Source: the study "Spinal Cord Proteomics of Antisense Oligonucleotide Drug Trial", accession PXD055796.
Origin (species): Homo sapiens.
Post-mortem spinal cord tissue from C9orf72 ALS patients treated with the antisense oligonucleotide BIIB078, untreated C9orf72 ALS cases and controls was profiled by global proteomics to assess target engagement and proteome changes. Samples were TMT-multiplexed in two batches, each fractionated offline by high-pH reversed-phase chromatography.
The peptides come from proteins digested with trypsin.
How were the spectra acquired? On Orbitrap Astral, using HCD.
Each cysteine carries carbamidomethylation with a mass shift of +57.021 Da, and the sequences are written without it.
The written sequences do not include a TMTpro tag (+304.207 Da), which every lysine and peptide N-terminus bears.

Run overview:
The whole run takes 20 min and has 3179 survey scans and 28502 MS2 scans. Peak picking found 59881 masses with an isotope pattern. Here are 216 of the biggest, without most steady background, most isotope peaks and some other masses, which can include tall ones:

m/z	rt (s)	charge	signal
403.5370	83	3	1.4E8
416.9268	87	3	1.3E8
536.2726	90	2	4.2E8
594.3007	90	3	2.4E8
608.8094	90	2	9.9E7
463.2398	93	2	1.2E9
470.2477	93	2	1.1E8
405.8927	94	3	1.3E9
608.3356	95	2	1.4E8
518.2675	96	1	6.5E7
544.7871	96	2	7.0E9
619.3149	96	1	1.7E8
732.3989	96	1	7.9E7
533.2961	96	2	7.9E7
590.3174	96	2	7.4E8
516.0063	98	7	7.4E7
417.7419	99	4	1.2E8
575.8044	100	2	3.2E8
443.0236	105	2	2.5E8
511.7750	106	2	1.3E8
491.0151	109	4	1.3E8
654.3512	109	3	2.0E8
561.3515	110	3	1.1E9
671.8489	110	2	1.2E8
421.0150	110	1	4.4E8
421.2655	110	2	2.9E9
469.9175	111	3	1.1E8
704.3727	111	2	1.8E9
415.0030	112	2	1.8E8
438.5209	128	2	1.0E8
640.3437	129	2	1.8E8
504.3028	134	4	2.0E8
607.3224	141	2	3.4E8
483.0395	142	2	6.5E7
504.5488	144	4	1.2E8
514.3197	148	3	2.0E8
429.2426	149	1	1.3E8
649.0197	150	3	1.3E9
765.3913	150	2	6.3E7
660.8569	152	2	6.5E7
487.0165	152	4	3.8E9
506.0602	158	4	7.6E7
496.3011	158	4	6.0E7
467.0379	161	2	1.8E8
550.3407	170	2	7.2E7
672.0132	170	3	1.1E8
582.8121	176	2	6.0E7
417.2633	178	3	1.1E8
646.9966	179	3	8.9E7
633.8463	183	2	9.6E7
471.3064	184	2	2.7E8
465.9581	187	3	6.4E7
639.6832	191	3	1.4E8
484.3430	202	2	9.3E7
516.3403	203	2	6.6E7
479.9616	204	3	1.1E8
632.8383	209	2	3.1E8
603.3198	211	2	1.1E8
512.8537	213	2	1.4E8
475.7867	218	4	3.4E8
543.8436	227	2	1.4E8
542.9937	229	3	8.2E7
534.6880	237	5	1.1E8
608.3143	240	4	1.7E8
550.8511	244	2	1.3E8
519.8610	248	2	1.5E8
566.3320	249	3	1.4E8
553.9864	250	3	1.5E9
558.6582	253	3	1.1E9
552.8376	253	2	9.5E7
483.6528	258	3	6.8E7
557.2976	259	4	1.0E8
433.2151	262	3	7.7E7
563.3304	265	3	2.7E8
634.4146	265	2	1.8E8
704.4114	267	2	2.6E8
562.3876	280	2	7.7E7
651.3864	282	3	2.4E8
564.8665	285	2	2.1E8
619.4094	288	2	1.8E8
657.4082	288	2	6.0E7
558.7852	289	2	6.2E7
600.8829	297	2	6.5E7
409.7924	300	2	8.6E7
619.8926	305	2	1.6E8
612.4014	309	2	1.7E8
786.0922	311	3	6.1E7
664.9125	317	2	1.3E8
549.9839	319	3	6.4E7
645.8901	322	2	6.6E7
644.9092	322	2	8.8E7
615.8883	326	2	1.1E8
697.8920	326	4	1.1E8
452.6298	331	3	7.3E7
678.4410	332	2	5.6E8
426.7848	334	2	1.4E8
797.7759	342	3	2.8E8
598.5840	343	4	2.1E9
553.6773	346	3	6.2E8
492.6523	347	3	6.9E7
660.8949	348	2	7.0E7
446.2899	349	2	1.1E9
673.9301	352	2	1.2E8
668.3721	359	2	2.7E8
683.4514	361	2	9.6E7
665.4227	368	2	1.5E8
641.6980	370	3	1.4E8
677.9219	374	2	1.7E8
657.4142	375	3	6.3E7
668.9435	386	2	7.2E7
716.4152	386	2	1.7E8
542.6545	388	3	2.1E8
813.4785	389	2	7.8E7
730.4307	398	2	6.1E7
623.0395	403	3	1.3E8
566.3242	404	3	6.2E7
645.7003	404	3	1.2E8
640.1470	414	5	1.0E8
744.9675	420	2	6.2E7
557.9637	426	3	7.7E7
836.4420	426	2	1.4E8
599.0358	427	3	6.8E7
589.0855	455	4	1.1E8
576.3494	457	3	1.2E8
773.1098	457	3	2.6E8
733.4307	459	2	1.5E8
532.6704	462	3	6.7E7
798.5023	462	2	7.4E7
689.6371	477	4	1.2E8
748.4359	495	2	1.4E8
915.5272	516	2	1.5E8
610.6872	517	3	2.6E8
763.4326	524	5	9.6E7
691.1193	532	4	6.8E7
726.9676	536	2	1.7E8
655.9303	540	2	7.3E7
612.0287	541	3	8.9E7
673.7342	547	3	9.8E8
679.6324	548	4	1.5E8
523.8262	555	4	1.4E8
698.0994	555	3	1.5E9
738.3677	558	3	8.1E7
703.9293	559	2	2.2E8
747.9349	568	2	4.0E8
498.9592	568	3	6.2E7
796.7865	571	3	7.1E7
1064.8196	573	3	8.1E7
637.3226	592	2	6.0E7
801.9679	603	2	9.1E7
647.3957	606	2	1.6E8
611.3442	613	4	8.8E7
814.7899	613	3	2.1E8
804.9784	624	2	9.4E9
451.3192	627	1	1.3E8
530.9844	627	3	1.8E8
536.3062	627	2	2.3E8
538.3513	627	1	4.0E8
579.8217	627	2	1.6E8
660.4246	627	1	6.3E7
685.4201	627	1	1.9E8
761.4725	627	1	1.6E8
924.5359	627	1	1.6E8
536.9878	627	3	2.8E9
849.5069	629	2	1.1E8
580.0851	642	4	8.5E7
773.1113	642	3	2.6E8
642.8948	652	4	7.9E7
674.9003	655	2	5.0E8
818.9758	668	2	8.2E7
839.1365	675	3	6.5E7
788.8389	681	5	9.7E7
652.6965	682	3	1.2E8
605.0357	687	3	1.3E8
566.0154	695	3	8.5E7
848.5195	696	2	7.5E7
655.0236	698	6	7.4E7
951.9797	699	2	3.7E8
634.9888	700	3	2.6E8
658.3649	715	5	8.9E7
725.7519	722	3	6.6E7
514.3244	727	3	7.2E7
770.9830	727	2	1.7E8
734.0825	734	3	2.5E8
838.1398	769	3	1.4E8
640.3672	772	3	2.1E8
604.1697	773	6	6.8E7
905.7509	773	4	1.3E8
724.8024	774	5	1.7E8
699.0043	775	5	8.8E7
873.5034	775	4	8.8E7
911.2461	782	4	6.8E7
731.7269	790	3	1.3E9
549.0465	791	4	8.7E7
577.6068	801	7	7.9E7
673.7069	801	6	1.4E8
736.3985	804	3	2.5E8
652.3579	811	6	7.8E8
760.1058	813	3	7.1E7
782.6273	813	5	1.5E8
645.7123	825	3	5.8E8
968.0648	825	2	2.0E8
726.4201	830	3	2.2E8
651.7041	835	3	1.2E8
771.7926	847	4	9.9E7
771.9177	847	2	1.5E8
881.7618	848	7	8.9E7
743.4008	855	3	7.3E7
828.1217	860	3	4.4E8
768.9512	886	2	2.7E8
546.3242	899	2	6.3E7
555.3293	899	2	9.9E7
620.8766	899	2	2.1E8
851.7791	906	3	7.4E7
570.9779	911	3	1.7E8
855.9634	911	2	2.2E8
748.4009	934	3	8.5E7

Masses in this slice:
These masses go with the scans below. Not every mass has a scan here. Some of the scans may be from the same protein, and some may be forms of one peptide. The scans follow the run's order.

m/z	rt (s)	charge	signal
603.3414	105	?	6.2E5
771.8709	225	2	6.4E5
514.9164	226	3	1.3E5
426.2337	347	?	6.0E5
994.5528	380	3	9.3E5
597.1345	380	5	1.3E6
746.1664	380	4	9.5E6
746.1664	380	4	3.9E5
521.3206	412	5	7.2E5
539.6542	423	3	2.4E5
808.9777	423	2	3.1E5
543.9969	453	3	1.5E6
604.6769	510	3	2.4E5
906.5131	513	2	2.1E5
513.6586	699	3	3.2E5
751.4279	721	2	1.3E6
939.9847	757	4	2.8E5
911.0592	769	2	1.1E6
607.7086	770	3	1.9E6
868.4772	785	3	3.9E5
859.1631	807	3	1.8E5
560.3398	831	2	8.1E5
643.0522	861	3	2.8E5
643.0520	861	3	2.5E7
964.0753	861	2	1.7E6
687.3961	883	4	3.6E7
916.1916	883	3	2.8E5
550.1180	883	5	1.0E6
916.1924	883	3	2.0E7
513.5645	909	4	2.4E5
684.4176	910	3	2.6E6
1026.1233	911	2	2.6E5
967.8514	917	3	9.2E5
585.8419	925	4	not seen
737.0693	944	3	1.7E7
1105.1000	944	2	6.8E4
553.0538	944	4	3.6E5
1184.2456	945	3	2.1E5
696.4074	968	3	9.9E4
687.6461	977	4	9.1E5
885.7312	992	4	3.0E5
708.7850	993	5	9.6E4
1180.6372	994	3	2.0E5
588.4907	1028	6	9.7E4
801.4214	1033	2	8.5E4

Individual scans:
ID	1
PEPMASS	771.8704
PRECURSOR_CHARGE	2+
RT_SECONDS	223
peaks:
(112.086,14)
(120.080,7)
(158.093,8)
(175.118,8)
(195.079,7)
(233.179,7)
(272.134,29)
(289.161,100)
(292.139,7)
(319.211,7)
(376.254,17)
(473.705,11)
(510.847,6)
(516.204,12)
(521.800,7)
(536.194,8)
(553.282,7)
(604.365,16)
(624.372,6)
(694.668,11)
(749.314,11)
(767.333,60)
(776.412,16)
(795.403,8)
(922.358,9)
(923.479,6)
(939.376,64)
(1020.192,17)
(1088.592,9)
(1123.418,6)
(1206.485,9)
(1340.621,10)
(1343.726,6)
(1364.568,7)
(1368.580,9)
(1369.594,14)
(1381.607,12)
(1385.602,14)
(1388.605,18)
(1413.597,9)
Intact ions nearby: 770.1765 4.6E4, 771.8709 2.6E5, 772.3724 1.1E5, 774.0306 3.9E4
Peak annotations:
175.118 y1+ +R
289.161 y2+ +N
767.333 y6+
939.376 y8+ +GD
376.254 b1+ +A
604.365 b3+ +LD
776.412 b5+ +GD
923.479 b6+ +F
158.093 y1-NH3+
272.134 y2-NH3+
516.204 y4-NH3+
749.314 y6-H2O+
922.358 y8-NH3+
112.086 Imm-R-NH3
120.080 Imm-F
Sequence: ALDGDFSEDNR
How sure: 0.99
From: Talin-2 (TLN2, Q9Y4G6)

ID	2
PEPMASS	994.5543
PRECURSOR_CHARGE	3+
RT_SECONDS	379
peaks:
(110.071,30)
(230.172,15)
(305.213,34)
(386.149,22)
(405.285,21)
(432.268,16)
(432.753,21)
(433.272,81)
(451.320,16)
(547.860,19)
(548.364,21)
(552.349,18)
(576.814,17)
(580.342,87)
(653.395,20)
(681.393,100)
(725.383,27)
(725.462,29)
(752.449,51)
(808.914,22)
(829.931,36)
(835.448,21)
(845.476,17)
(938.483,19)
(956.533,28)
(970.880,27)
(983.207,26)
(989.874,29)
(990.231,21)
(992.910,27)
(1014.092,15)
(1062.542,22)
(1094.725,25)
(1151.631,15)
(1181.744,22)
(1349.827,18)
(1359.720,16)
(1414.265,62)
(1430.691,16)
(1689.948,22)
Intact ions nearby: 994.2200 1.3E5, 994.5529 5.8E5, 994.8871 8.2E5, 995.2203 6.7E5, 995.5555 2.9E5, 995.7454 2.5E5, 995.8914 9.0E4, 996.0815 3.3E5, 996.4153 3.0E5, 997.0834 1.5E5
Peak annotations:
451.320 y1+ +K
1094.725 y4+ +PNK
547.860 y4++
1181.744 y5+ +S
752.449 y8++ +HAN
1689.948 y10+ +AD
845.476 y10++
433.272 b1+ +Q
580.342 b2+ +F
681.393 b3+ +T
938.483 b5+ +PC
1349.827 y7-NH3+
1014.092 y13-NH3++
405.285 a1+
552.349 a2+
653.395 a3+
386.149 internal PCQ
110.071 Imm-H
305.213 tag ion
548.364 y4++ 13C
Sequence: QFTPCQLLADHANSPNKK
How sure: 0.99
From: Trifunctional enzyme subunit alpha, mitochondrial (HADHA, P40939)

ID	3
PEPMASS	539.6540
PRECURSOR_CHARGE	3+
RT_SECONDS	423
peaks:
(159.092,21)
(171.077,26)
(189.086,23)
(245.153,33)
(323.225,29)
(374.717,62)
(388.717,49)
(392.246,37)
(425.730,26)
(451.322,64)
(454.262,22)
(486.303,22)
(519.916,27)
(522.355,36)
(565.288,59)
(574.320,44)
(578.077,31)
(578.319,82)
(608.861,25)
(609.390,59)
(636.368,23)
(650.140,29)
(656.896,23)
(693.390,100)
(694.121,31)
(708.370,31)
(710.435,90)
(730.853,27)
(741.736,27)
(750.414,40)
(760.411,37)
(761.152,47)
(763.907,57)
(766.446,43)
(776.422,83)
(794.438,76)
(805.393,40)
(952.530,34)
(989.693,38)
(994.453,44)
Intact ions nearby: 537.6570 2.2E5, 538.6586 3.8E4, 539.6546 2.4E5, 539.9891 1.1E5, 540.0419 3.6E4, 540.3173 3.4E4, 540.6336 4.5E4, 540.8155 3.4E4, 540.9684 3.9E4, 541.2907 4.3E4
Peak annotations:
451.322 y1+ +K
522.355 y2+ +A
609.390 y3+ +S
710.435 y4+ +T
392.246 b1+ +S
636.368 b3+ +PF
693.390 b4+ +G
794.438 b5+ +T
776.422 b5-H2O+
766.446 a5+
Sequence: SPFGTITSAK
How sure: 0.99
From: Polyadenylate-binding protein 1 (PABPC1, P11940) (or a close relative)

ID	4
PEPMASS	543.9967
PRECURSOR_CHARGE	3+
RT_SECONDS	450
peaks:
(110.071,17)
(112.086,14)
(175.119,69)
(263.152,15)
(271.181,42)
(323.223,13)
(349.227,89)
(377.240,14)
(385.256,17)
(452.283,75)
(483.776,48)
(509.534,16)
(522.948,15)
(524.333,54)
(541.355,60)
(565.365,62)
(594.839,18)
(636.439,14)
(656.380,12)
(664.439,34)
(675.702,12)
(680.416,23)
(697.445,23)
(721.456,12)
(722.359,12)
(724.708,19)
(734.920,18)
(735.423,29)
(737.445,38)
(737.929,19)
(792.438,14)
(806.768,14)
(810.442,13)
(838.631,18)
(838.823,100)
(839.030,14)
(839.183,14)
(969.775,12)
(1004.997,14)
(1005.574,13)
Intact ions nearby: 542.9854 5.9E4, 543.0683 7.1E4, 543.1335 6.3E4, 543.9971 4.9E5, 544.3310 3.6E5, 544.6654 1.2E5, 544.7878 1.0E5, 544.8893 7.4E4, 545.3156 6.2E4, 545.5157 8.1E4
Peak annotations:
175.119 y1+ +R
541.355 y4+ +PLR
271.181 y4++
697.445 y6+ +GV
349.227 y6++
483.776 y9++ +GPD
452.283 b1+ +F
565.365 b2+ +L
664.439 b3+ +V
721.456 b4+ +G
524.333 y4-NH3+
680.416 y6-NH3+
636.439 a3+
112.086 Imm-R-NH3
Sequence: FLVGPDGVPLRR
How sure: 0.99
From: Glutathione peroxidase 1 (GPX1, P07203)

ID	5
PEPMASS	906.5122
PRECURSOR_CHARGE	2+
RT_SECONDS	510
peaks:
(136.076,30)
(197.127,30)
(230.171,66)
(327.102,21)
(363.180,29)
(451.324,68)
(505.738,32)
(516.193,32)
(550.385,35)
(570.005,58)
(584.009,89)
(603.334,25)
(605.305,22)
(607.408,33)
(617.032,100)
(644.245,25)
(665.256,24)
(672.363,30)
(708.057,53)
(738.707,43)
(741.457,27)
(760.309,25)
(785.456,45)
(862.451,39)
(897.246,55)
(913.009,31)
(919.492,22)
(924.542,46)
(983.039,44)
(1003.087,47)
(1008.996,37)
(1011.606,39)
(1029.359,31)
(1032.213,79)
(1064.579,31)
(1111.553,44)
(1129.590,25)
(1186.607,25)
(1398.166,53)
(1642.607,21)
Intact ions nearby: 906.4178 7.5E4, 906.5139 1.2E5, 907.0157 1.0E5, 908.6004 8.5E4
Peak annotations:
451.324 y1+ +K
550.385 y2+ +V
607.408 y3+ +G
672.363 b3+ +GFY
785.456 b4+ +I
136.076 Imm-Y
Sequence: GFYIYQEGVK
How sure: 0.90
From: Trifunctional enzyme subunit alpha, mitochondrial (HADHA, P40939)

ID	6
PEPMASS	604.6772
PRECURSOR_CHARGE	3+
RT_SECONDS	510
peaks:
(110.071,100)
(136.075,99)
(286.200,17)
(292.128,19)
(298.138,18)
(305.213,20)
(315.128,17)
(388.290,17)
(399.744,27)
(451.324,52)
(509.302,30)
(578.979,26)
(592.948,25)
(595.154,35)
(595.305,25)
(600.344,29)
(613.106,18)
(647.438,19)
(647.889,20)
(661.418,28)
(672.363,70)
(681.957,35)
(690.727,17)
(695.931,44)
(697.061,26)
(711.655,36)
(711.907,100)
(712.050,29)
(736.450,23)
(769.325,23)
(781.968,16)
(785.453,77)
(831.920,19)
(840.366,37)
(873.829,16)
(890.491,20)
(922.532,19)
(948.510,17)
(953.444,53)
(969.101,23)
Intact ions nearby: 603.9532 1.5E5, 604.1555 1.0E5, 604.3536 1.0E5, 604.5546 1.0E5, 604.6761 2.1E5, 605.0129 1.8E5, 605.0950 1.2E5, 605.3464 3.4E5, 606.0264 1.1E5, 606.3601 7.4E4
Peak annotations:
736.450 y4+
509.302 b2+ +GF
672.363 b3+ +Y
785.453 b4+ +I
948.510 b5+ +Y
315.128 internal QEG
136.075 Imm-Y
305.213 tag ion
Sequence: GFYIYQEGVK
How sure: 0.99
From: Trifunctional enzyme subunit alpha, mitochondrial (HADHA, P40939)

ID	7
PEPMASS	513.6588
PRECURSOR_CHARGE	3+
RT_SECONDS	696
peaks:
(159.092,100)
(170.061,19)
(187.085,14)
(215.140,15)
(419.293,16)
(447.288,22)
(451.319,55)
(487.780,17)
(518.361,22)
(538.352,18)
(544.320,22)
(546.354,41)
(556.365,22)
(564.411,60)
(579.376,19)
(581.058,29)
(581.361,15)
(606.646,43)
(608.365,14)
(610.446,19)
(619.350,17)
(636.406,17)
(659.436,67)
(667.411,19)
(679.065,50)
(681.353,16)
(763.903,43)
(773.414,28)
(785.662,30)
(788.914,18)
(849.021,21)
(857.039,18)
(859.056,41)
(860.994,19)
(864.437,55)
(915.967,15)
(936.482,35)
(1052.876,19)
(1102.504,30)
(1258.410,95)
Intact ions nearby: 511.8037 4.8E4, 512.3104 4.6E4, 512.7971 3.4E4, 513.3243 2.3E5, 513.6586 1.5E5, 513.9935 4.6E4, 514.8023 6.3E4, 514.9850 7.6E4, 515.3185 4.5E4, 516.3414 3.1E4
Peak annotations:
451.319 y1+ +K
564.411 y2+ +L
447.288 b2+ +AA
546.354 b3+ +V
659.436 b4+ +L
419.293 a2+
518.361 a3+
159.092 Imm-W
Sequence: AAVLWELK with an M+1 precursor
How sure: 0.98
From: Alcohol dehydrogenase 1A (ADH1A, P07327) (or a close relative)

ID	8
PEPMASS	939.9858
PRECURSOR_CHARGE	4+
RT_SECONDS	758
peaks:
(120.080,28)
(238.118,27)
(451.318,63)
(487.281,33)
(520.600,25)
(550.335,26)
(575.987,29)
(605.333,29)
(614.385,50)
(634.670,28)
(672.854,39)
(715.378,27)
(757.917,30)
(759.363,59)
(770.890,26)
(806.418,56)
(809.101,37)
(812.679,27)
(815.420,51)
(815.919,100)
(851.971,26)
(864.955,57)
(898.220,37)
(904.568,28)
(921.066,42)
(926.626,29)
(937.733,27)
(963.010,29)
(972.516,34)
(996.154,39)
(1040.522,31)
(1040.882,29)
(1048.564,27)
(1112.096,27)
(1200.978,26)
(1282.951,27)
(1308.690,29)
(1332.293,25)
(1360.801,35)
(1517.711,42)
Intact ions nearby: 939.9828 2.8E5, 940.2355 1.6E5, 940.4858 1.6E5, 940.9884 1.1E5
Peak annotations:
451.318 y1+ +K
614.385 y2+ +Y
1517.711 y11+
759.363 y11++
815.420 b12++
864.955 b13++ +V
770.890 b11-H2O++
806.418 b12-H2O++
963.010 b15-H2O++
1112.096 b18-NH3++
120.080 Imm-F
Sequence: RPEFFTFGGNTAVLTPLSPSASENCSAYK
How sure: 0.60
From: Trafficking protein particle complex subunit 8 (TRAPPC8, Q9Y2L5), if the peptide is right

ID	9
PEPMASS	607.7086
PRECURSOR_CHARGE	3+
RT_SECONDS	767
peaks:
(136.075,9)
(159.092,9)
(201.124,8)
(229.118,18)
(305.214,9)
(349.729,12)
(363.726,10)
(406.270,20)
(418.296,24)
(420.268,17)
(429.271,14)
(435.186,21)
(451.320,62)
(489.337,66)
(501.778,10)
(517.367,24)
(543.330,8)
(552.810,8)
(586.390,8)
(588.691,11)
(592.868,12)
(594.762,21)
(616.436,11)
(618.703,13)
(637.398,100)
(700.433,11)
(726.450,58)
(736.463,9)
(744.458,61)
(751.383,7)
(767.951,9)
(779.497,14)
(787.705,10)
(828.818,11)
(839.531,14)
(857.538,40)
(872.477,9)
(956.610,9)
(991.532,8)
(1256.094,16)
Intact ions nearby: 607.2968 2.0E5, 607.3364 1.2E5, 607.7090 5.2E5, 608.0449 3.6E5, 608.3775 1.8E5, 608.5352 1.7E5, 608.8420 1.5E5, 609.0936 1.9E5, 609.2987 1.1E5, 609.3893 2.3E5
Peak annotations:
451.320 y1+ +K
637.398 y2+ +W
736.463 y3+ +V
418.296 b1+ +L
489.337 b2+ +A
586.390 b3+ +P
744.458 b5+ +GT
857.538 b6+ +I
956.610 b7+ +V
726.450 b5-H2O+
839.531 b6-H2O+
201.124 internal VE-CO
229.118 internal VE
159.092 Imm-W
305.214 tag ion
Sequence: LAPGTIVEVWK
How sure: 0.99
From: Beta-hexosaminidase subunit beta (HEXB, P07686)

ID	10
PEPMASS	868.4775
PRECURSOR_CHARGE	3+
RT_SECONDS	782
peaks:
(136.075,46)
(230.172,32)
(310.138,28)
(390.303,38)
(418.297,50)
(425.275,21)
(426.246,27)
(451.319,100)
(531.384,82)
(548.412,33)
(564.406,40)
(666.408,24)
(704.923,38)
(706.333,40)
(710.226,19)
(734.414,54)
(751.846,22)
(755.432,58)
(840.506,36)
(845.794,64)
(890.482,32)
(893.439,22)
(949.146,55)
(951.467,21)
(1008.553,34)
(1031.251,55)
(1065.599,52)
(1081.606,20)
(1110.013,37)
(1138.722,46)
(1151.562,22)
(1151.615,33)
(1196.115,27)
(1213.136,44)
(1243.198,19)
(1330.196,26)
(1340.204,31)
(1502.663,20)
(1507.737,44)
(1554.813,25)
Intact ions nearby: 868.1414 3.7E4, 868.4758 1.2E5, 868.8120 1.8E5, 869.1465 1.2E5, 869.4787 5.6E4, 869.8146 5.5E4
Peak annotations:
451.319 y1+ +K
564.406 y2+ +I
890.482 b4+
1502.663 b9+
751.846 b9++
734.414 a3+
425.275 internal PTLL
136.075 Imm-Y
Sequence: FYFQCEGHEPTLLLIK
How sure: 0.90
From: TBC1 domain family member 24 (TBC1D24, Q9ULP9)

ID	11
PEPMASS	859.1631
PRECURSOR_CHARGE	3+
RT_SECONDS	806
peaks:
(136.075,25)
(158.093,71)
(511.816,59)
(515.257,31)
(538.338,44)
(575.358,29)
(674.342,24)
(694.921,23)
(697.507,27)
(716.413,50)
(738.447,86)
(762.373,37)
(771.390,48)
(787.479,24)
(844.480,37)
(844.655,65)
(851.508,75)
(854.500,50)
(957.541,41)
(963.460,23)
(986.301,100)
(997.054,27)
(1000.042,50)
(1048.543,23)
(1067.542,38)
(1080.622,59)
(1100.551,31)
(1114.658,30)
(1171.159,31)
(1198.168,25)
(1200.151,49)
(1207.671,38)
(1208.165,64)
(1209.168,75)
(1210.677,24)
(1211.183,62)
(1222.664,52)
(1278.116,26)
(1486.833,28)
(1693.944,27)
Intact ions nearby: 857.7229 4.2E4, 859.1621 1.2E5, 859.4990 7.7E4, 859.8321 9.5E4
Peak annotations:
674.342 y5+
511.816 b6++
787.479 b11++
851.508 b12++ +Q
158.093 y1-NH3+
997.054 y17-H2O++
Sequence: LFTTVRPLIEVQLSEEQIR
How sure: 0.90
From: Unconventional myosin-XVIIIa (MYO18A, Q92614)

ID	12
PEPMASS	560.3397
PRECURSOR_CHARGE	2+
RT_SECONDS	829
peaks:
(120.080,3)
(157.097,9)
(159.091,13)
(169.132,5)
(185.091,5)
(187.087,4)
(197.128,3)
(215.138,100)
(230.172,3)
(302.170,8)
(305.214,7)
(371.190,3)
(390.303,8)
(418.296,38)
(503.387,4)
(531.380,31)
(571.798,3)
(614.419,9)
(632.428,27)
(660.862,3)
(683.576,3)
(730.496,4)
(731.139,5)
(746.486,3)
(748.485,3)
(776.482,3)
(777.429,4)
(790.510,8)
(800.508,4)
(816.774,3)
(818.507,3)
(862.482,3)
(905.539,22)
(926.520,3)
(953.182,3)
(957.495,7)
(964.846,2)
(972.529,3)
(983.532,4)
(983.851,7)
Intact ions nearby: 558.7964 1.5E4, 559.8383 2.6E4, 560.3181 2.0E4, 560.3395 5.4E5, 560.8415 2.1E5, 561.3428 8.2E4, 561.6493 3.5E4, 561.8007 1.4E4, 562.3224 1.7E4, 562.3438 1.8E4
Peak annotations:
215.138 y2+ +PV
302.170 y3+ +S
418.296 b1+ +L
531.380 b2+ +I
632.428 b3+ +T
818.507 b4+ +W
905.539 b5+ +S
197.128 y2-H2O+
614.419 b3-H2O+
390.303 a1+
503.387 a2+
790.510 a4+
157.097 internal SP-CO
185.091 internal SP
159.091 Imm-W
305.214 tag ion
Sequence: LITWSPV
How sure: 0.95
From: Glutathione peroxidase 1 (GPX1, P07203)

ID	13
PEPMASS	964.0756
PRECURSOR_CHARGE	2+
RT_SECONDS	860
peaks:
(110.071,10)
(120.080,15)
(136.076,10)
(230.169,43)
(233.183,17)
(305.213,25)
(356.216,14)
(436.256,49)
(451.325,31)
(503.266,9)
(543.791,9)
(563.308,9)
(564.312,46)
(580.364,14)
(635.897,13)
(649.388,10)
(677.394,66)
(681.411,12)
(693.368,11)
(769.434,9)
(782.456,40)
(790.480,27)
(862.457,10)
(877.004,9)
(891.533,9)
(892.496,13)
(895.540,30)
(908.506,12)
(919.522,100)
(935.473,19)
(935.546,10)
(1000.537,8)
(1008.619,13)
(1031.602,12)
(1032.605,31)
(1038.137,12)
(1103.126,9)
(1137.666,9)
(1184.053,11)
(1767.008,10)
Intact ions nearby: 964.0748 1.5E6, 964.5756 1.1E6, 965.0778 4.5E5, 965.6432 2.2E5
Peak annotations:
580.364 y2+ +EK
681.411 y3+ +T
782.456 y4+ +T
895.540 y5+ +I
1008.619 y6+ +I
1137.666 y7+ +E
436.256 b1+ +M
564.312 b2+ +Q
677.394 b3+ +L
790.480 b4+ +L
919.522 b5+ +E
1032.605 b6+ +I
891.533 a5+
356.216 internal LLE
305.213 tag ion
Sequence: MQLLEIITTEK
How sure: 0.99
From: Trifunctional enzyme subunit alpha, mitochondrial (HADHA, P40939)

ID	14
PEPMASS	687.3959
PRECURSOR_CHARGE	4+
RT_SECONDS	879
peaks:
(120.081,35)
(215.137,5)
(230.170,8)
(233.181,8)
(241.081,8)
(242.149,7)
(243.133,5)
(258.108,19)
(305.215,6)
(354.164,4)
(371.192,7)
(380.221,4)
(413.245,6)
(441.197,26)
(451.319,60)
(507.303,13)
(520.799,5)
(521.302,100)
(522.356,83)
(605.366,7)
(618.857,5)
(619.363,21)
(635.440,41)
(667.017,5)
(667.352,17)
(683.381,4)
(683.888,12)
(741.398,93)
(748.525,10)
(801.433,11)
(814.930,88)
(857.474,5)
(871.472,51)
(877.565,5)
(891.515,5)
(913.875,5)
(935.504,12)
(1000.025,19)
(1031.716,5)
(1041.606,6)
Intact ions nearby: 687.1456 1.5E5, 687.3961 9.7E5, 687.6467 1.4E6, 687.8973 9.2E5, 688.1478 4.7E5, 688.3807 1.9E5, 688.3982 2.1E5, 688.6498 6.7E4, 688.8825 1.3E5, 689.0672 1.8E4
Peak annotations:
451.319 y1+ +K
522.356 y2+ +A
635.440 y3+ +L
748.525 y4+ +L
877.565 y5+ +E
1041.606 b4+
521.302 b4++
619.363 b6++ +PV
683.888 b7++ +E
741.398 b8++ +D
814.930 b9++ +F
871.472 b10++ +I
935.504 b11++ +Q
1000.025 b12++ +E
215.137 internal EL-CO
242.149 internal IQ
243.133 internal EL
258.108 internal QE
371.192 internal IQE
441.197 internal PVED
120.081 Imm-F
305.215 tag ion
Sequence: SCGKPVEDFIQELLAK
How sure: 0.99
From: Protein phosphatase 1 regulatory subunit 14A (PPP1R14A, Q96A00)

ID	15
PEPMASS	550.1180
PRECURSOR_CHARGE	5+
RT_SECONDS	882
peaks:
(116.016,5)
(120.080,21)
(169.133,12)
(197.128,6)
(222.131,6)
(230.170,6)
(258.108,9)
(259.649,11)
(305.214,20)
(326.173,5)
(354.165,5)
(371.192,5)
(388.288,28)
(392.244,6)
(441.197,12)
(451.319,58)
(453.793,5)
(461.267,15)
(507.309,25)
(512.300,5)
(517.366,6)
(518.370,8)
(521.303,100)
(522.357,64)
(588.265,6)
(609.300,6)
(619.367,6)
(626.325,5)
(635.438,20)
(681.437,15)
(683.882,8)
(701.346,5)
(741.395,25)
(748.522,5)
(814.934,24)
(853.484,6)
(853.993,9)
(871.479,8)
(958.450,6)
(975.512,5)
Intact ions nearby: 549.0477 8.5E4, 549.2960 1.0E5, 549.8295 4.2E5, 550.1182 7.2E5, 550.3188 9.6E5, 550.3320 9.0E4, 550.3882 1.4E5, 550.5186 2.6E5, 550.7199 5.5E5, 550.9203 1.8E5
The same neutral mass as scan 14, at another charge and at about the same time. Recurring here: that scan's b7++, b8++, b9++, b10++, y1+, y2+, y3+ and y4+.
Peak annotations:
451.319 y1+ +K
522.357 y2+ +A
635.438 y3+ +L
748.522 y4+ +L
853.484 y12++
392.244 b1+ +S
609.300 b3+ +CG
521.303 b4++ +K
619.367 b6++ +PV
683.882 b7++ +E
741.395 b8++ +D
814.934 b9++ +F
871.479 b10++ +I
512.300 b4-H2O++
169.133 internal PV-CO
197.128 internal PV
258.108 internal QE
326.173 internal PVE
371.192 internal IQE
441.197 internal PVED
588.265 internal PVEDF
701.346 internal PVEDFI
120.080 Imm-F
305.214 tag ion
853.993 y12++ 13C
Sequence: SCGKPVEDFIQELLAK
How sure: 0.99
From: Protein phosphatase 1 regulatory subunit 14A (PPP1R14A, Q96A00)

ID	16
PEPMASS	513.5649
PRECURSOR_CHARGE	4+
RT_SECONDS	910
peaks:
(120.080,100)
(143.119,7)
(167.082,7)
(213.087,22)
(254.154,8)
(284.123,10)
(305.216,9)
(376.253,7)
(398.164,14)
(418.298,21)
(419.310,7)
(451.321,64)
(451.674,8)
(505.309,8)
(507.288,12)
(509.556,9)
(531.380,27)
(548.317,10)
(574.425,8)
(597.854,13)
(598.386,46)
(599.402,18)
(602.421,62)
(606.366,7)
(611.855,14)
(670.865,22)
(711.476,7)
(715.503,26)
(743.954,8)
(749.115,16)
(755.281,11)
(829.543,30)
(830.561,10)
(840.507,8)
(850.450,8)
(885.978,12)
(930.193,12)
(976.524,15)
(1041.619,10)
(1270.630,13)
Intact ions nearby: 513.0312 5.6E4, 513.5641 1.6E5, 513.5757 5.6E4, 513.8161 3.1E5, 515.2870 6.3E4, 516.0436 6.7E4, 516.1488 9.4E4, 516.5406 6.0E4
Peak annotations:
451.321 y1+ +K
598.386 y2+ +F
711.476 y3+ +L
840.507 y4+ +E
611.855 y8++
418.298 b1+ +L
531.380 b2+ +L
602.421 b3+ +A
715.503 b4+ +L
829.543 b5+ +N
1041.619 b7+ +PD
574.425 a3+
213.087 internal PD
284.123 internal PDA
398.164 internal NPDA
120.080 Imm-F
305.216 tag ion
Sequence: LLALNPDAVELFK
How sure: 0.99
From: Ubiquitin-associated domain-containing protein 1 (UBAC1, Q9BSL1)

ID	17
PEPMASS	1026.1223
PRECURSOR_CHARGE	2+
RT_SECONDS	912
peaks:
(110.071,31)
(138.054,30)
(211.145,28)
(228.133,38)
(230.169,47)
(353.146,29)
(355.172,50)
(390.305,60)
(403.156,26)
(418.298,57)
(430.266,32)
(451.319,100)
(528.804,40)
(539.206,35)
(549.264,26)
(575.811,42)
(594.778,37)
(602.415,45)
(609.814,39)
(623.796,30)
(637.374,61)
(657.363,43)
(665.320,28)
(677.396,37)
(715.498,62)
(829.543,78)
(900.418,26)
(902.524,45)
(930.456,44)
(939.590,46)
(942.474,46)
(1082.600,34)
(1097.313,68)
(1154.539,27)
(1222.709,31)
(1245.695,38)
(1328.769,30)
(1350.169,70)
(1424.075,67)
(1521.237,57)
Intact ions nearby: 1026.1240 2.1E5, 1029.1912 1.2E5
The same neutral mass as scan 16, at another charge and at about the same time. The peaks in common include scan 16's b1+, b3+, b4+, b5+ and y1+.
Peak annotations:
451.319 y1+ +K
939.590 y5+
1222.709 y8+ +PDA
418.298 b1+ +L
602.415 b3+ +LA
715.498 b4+ +L
829.543 b5+ +N
390.305 a1+
Sequence: LLALNPDAVELFK
How sure: 0.99
From: Ubiquitin-associated domain-containing protein 1 (UBAC1, Q9BSL1)

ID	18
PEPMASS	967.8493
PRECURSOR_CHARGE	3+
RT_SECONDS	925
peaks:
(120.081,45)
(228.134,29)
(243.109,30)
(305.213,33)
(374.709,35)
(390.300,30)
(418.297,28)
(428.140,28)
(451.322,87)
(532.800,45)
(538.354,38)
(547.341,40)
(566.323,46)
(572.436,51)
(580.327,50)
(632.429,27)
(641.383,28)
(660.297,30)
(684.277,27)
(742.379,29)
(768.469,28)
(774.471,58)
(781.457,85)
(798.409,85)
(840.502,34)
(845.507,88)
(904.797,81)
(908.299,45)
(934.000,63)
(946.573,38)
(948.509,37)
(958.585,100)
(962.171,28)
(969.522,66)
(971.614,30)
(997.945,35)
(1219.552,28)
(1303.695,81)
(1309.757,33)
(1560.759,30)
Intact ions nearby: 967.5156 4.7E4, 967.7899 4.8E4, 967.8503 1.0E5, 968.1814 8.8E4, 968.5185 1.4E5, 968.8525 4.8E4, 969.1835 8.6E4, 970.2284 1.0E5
Peak annotations:
451.322 y1+ +K
781.457 y4+ +CAV
798.409 y11++
547.341 b2+ +EL
774.471 b4+ +LN
845.507 b5+ +A
958.585 b6+ +L
632.429 a3+
962.171 parent-NH3+++
120.081 Imm-F
305.213 tag ion
Sequence: ELLNALFSNPM[Oxidation]DDNLICAVK
How sure: 0.90
From: Polyadenylate-binding protein-interacting protein 1 (PAIP1, Q9H074)

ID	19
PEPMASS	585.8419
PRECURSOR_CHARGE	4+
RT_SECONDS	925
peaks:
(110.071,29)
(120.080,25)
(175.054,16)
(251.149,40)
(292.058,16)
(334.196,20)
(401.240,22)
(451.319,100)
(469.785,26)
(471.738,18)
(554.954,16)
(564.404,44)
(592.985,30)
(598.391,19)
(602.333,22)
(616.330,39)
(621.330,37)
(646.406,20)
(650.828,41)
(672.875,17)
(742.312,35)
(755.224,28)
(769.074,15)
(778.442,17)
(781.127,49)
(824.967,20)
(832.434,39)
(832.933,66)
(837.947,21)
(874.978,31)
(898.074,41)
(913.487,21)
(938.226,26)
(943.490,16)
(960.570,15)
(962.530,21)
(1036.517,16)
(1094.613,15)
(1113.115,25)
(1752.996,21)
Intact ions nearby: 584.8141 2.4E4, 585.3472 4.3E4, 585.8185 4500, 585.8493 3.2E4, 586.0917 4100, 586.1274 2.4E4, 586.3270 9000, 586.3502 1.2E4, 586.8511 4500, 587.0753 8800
Peak annotations:
451.319 y1+ +K
564.404 y2+ +L
646.406 b3+ +DIL
1094.613 b7+
616.330 b8++ +H
672.875 b9++ +I
832.434 b12++ +FGD
110.071 Imm-H
120.080 Imm-F
832.933 b12++ 13C
Sequence: DILYIGDHIFGDILK
How sure: 0.99
From: Cytosolic purine 5'-nucleotidase (NT5C2, P49902) (or a close relative)

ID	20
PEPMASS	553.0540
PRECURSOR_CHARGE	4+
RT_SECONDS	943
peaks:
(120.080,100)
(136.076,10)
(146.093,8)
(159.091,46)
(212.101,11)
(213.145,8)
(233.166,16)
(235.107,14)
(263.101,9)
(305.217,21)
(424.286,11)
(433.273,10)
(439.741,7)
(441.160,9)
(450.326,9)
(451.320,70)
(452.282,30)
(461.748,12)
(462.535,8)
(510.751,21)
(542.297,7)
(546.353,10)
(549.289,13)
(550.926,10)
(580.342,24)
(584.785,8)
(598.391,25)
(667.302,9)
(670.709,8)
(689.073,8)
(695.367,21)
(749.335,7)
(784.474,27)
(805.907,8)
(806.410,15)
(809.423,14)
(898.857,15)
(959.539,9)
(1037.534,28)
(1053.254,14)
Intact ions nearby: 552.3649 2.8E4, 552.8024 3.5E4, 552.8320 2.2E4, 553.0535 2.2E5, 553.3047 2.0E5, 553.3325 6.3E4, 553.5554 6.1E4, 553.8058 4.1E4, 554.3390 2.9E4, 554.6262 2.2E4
Peak annotations:
451.320 y1+ +K
598.391 y2+ +F
784.474 y3+ +W
452.282 b1+ +F
580.342 b2+ +Q
695.367 b3+ +D
809.423 b4+ +N
1037.534 b6+ +LD
424.286 a1+
235.107 internal DF-CO
263.101 internal DF
120.080 Imm-F
159.091 Imm-W
305.217 tag ion
Sequence: FQDNLDFIQWFK
How sure: 0.99
From: Microtubule-associated protein RP/EB family member 2 (MAPRE2, Q15555)

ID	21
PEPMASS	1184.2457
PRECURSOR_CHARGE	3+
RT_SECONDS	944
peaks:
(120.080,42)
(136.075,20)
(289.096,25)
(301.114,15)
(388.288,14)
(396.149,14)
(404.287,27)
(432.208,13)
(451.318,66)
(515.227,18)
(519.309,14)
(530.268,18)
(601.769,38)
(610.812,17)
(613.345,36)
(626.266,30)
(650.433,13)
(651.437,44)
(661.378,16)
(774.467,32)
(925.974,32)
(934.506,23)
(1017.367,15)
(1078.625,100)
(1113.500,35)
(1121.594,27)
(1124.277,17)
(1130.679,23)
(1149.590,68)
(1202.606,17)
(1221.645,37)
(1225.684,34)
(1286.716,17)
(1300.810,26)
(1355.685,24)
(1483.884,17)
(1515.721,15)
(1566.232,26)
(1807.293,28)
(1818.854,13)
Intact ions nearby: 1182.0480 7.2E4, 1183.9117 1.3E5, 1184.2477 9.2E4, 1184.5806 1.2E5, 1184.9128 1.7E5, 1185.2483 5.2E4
Peak annotations:
451.318 y1+ +K
651.437 y3+ +SL
1078.625 y7+
1225.684 y8+ +F
613.345 y8++
404.287 b1+ +V
661.378 b3+ +EQ
774.467 b4+ +L
934.506 b5+ +C
1149.590 b8+ +SGA
1818.854 b13+
1202.606 b9-H2O+
1121.594 a8+
289.096 internal CQ
515.227 internal PGCIS
120.080 Imm-F
136.075 Imm-Y
Sequence: VEQLCSGAAYCQFMDM[Oxidation]LFPGCISLK with an M+1 precursor
How sure: 0.50
Close rivals: VEQLCSGAAYCQFM[Oxidation]DMLFPGCISLK with an M+1 precursor, 0.35
From: Microtubule-associated protein RP/EB family member 2 (MAPRE2, Q15555)

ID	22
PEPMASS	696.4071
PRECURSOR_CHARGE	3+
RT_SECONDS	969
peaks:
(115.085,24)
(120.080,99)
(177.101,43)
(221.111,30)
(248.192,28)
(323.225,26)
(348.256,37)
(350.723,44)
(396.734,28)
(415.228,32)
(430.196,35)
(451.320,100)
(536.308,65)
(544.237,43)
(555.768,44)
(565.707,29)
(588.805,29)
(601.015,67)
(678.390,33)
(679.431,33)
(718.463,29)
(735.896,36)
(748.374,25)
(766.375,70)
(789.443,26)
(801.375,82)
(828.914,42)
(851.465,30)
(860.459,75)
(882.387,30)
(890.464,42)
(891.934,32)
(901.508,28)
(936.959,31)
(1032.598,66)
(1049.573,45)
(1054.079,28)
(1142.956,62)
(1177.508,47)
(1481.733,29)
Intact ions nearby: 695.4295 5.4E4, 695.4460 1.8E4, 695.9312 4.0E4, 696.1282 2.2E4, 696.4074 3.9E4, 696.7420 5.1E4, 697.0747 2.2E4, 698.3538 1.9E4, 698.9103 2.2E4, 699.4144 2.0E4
Peak annotations:
451.320 y1+ +K
679.431 y3+ +DL
766.375 b4+
1049.573 b7+ +LLG
748.374 b4-H2O+
120.080 Imm-F
Sequence: TECALLGFVLDLK
How sure: 0.35
From: Plasma membrane calcium-transporting ATPase 3 (ATP2B3, Q16720), if the peptide is right

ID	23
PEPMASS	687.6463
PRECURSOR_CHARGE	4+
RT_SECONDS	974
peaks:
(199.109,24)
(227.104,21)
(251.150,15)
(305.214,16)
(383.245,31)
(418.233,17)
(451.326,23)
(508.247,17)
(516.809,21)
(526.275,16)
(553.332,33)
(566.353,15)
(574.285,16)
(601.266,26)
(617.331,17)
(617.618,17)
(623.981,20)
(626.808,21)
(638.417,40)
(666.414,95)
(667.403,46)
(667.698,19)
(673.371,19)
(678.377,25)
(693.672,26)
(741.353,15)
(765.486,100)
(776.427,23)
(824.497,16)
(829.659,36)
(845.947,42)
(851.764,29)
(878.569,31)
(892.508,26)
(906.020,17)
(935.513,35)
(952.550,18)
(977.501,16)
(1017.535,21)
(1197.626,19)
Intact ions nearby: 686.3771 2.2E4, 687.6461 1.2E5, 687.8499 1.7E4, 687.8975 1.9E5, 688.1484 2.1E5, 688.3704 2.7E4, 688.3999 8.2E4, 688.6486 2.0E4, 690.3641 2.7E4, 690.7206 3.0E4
Peak annotations:
451.326 y1+ +K
566.353 y2+ +D
667.403 y3+ +T
952.550 y5+ +VW
935.513 y13++
553.332 b2+ +TF
666.414 b3+ +L
765.486 b4+ +V
878.569 b5+ +I
418.233 y4-H2O++
638.417 a3+
199.109 internal PE-CO
227.104 internal PE
251.150 internal LH
Sequence: TFLVIPELAQELHVWTDK
How sure: 0.90
From: Cytosolic purine 5'-nucleotidase (NT5C2, P49902)

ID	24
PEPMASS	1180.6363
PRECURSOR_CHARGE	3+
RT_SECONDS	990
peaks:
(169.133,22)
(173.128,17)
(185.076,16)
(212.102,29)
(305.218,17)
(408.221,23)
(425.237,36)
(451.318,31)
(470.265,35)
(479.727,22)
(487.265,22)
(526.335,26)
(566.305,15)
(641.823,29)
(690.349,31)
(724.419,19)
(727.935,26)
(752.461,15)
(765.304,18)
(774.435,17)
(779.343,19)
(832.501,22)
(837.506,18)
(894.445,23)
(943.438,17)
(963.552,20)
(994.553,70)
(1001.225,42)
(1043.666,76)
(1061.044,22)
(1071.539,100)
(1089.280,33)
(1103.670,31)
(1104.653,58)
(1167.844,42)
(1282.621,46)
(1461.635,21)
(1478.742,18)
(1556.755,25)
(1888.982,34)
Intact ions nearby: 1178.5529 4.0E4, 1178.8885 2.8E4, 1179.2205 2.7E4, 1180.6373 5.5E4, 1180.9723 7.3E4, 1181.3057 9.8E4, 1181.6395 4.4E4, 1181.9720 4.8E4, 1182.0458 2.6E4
Peak annotations:
451.318 y1+ +K
724.419 y4+ +SGE
837.506 y5+ +L
1104.653 y8+ +PGI
1071.539 b6+
1282.621 b8+ +PN
1478.742 b10+ +PV
894.445 b5-CH4SO+
1888.982 b14-H2O+
408.221 internal PNPV
425.237 internal PVLD
Sequence: FM[Oxidation]CAQLPNPVLDSISIIDTPGILSGEK
How sure: 0.90
From: EH domain-containing protein 1 (EHD1, Q9H4M9)

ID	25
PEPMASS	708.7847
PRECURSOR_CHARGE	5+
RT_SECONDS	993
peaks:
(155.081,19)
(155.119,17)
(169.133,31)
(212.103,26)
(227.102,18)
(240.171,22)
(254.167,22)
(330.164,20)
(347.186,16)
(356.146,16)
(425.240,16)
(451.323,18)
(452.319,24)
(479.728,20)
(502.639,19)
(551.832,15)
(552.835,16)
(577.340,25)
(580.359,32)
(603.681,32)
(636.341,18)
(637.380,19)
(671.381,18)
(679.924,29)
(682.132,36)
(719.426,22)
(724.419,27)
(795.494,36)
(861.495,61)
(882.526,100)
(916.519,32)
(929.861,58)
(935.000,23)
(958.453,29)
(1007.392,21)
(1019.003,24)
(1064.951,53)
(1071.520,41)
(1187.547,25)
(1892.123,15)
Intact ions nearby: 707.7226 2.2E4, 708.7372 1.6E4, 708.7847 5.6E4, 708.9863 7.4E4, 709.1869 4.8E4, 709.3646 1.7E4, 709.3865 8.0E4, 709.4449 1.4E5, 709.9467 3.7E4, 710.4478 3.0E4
Same neutral mass as scan 24, in a different charge state and at about the same time. Shared peaks include that scan's b6+, y1+ and y4+.
Peak annotations:
451.323 y1+ +K
580.359 y2+ +E
637.380 y3+ +G
724.419 y4+ +S
552.835 y8++
958.453 b5+
1071.520 b6+ +L
Sequence: FM[Oxidation]CAQLPNPVLDSISIIDTPGILSGEK
How sure: 0.90
From: EH domain-containing protein 1 (EHD1, Q9H4M9)

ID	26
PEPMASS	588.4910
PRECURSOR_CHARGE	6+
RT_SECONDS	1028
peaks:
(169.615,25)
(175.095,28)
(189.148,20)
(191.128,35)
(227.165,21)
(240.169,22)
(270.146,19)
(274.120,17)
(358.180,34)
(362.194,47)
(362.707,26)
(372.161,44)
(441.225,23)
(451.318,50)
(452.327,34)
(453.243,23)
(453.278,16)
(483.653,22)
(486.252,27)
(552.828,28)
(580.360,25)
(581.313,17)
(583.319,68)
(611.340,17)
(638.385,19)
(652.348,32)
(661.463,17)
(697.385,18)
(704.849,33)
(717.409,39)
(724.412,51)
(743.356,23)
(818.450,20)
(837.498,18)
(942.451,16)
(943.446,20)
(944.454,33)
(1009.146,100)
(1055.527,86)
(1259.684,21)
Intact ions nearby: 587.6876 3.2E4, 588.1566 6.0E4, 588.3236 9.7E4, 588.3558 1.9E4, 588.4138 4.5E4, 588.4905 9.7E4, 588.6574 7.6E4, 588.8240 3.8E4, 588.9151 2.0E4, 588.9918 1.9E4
Peak annotations:
451.318 y1+ +K
580.360 y2+ +E
724.412 y4+ +SG
362.707 y4++
837.498 y5+ +L
552.828 y8++ +PGI
717.409 y11++ +IDT
583.319 b2+ +FM
743.356 b3+ +C
942.451 b5+ +AQ
1055.527 b6+ +L
652.348 y10-NH3++
453.243 internal QLPN
943.446 b5+ 13C
944.454 b5+ 13C2
Sequence: FMCAQLPNPVLDSISIIDTPGILSGEK with an M+2 precursor
How sure: 0.90
From: EH domain-containing protein 1 (EHD1, Q9H4M9)

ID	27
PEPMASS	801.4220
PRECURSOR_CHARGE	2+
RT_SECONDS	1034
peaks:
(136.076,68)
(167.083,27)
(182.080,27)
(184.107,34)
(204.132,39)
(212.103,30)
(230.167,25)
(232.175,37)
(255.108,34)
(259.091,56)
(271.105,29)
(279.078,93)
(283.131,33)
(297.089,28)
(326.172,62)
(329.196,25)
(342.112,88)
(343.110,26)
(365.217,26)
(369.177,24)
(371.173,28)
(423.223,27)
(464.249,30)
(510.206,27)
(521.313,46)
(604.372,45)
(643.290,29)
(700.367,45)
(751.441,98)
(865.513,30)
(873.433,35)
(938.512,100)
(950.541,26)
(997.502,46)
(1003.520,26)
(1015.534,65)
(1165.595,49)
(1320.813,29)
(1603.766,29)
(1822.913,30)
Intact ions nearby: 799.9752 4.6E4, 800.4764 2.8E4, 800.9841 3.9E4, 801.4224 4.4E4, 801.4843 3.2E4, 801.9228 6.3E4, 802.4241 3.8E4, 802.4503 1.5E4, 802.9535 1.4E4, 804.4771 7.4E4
Peak annotations:
182.080 y1+ +Y
342.112 y2+ +C
604.372 b2+ +WL
751.441 b3+ +F
136.076 Imm-Y
Sequence: WLFGELPLCY
How sure: 0.30
From: TBC1 domain family member 24 (TBC1D24, Q9ULP9), if the peptide is right

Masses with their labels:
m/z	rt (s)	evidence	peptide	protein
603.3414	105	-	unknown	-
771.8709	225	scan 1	ALDGDFSEDNR	TLN2
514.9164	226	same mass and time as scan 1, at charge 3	ALDGDFSEDNR	TLN2
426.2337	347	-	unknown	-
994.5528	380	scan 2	QFTPCQLLADHANSPNKK	HADHA
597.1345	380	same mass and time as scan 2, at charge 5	QFTPCQLLADHANSPNKK	HADHA
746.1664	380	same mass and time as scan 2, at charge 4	QFTPCQLLADHANSPNKK	HADHA
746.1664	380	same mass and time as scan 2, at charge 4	QFTPCQLLADHANSPNKK	HADHA
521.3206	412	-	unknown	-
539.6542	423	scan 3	SPFGTITSAK	PABPC1 (or a close relative)
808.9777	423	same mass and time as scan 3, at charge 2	SPFGTITSAK	PABPC1 (or a close relative)
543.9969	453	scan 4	FLVGPDGVPLRR	GPX1
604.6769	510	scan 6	GFYIYQEGVK	HADHA
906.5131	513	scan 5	GFYIYQEGVK	HADHA
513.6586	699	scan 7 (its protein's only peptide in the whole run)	AAVLWELK with an M+1 precursor	ADH1A (or a close relative) (rests on one peptide)
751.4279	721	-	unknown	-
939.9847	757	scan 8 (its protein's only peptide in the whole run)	RPEFFTFGGNTAVLTPLSPSASENCSAYK (uncertain)	TRAPPC8, if the peptide is right (rests on one peptide)
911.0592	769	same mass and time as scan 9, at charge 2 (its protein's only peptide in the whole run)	LAPGTIVEVWK	HEXB (rests on one peptide)
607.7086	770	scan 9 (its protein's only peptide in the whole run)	LAPGTIVEVWK	HEXB (rests on one peptide)
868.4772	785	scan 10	FYFQCEGHEPTLLLIK	TBC1D24
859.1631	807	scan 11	LFTTVRPLIEVQLSEEQIR	MYO18A
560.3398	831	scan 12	LITWSPV	GPX1
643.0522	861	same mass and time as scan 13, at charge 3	MQLLEIITTEK	HADHA
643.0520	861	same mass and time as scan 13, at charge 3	MQLLEIITTEK	HADHA
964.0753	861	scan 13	MQLLEIITTEK	HADHA
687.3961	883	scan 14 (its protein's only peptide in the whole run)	SCGKPVEDFIQELLAK	PPP1R14A (rests on one peptide)
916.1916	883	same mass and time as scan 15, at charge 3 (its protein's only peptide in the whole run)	SCGKPVEDFIQELLAK	PPP1R14A (rests on one peptide)
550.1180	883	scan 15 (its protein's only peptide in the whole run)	SCGKPVEDFIQELLAK	PPP1R14A (rests on one peptide)
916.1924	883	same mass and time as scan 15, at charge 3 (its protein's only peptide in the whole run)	SCGKPVEDFIQELLAK	PPP1R14A (rests on one peptide)
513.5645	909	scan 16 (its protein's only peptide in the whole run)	LLALNPDAVELFK	UBAC1 (rests on one peptide)
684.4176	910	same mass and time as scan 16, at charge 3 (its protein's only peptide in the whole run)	LLALNPDAVELFK	UBAC1 (rests on one peptide)
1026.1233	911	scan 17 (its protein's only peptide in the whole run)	LLALNPDAVELFK	UBAC1 (rests on one peptide)
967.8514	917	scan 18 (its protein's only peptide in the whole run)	ELLNALFSNPM[Oxidation]DDNLICAVK	PAIP1 (rests on one peptide)
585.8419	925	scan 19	DILYIGDHIFGDILK	NT5C2 (or a close relative)
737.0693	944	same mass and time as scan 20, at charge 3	FQDNLDFIQWFK	MAPRE2
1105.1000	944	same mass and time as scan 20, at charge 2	FQDNLDFIQWFK	MAPRE2
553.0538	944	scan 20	FQDNLDFIQWFK	MAPRE2
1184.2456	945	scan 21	VEQLCSGAAYCQFMDM[Oxidation]LFPGCISLK with an M+1 precursor (site uncertain)	MAPRE2
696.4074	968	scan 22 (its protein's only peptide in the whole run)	TECALLGFVLDLK (only a guess)	ATP2B3, if the peptide is right (rests on one peptide)
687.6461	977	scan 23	TFLVIPELAQELHVWTDK	NT5C2
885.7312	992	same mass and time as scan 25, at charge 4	FM[Oxidation]CAQLPNPVLDSISIIDTPGILSGEK	EHD1
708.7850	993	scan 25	FM[Oxidation]CAQLPNPVLDSISIIDTPGILSGEK	EHD1
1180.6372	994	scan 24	FM[Oxidation]CAQLPNPVLDSISIIDTPGILSGEK	EHD1
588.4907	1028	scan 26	FMCAQLPNPVLDSISIIDTPGILSGEK with an M+2 precursor	EHD1
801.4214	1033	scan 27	WLFGELPLCY (only a guess)	TBC1D24, if the peptide is right

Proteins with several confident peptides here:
- Scans 2, 5, 6 and 13: 3 peptides of Trifunctional enzyme subunit alpha, mitochondrial (HADHA, P40939). These scans cover residues 506-516, 635-644 and 743-760 of its 763 residues.
- Scans 4 and 12: 2 peptides of Glutathione peroxidase 1 (GPX1, P07203). These scans cover residues 149-155 and 167-178 of its 203 residues.
- Scans 19 and 23: 2 peptides of Cytosolic purine 5'-nucleotidase (NT5C2, P49902). These scans cover residues 345-359 and 368-385 of its 561 residues. 1 of the peptides could also come from a close relative.
- Scans 20 and 21: 2 peptides of Microtubule-associated protein RP/EB family member 2 (MAPRE2, Q15555). These scans cover residues 78-102 and 144-155 of its 327 residues.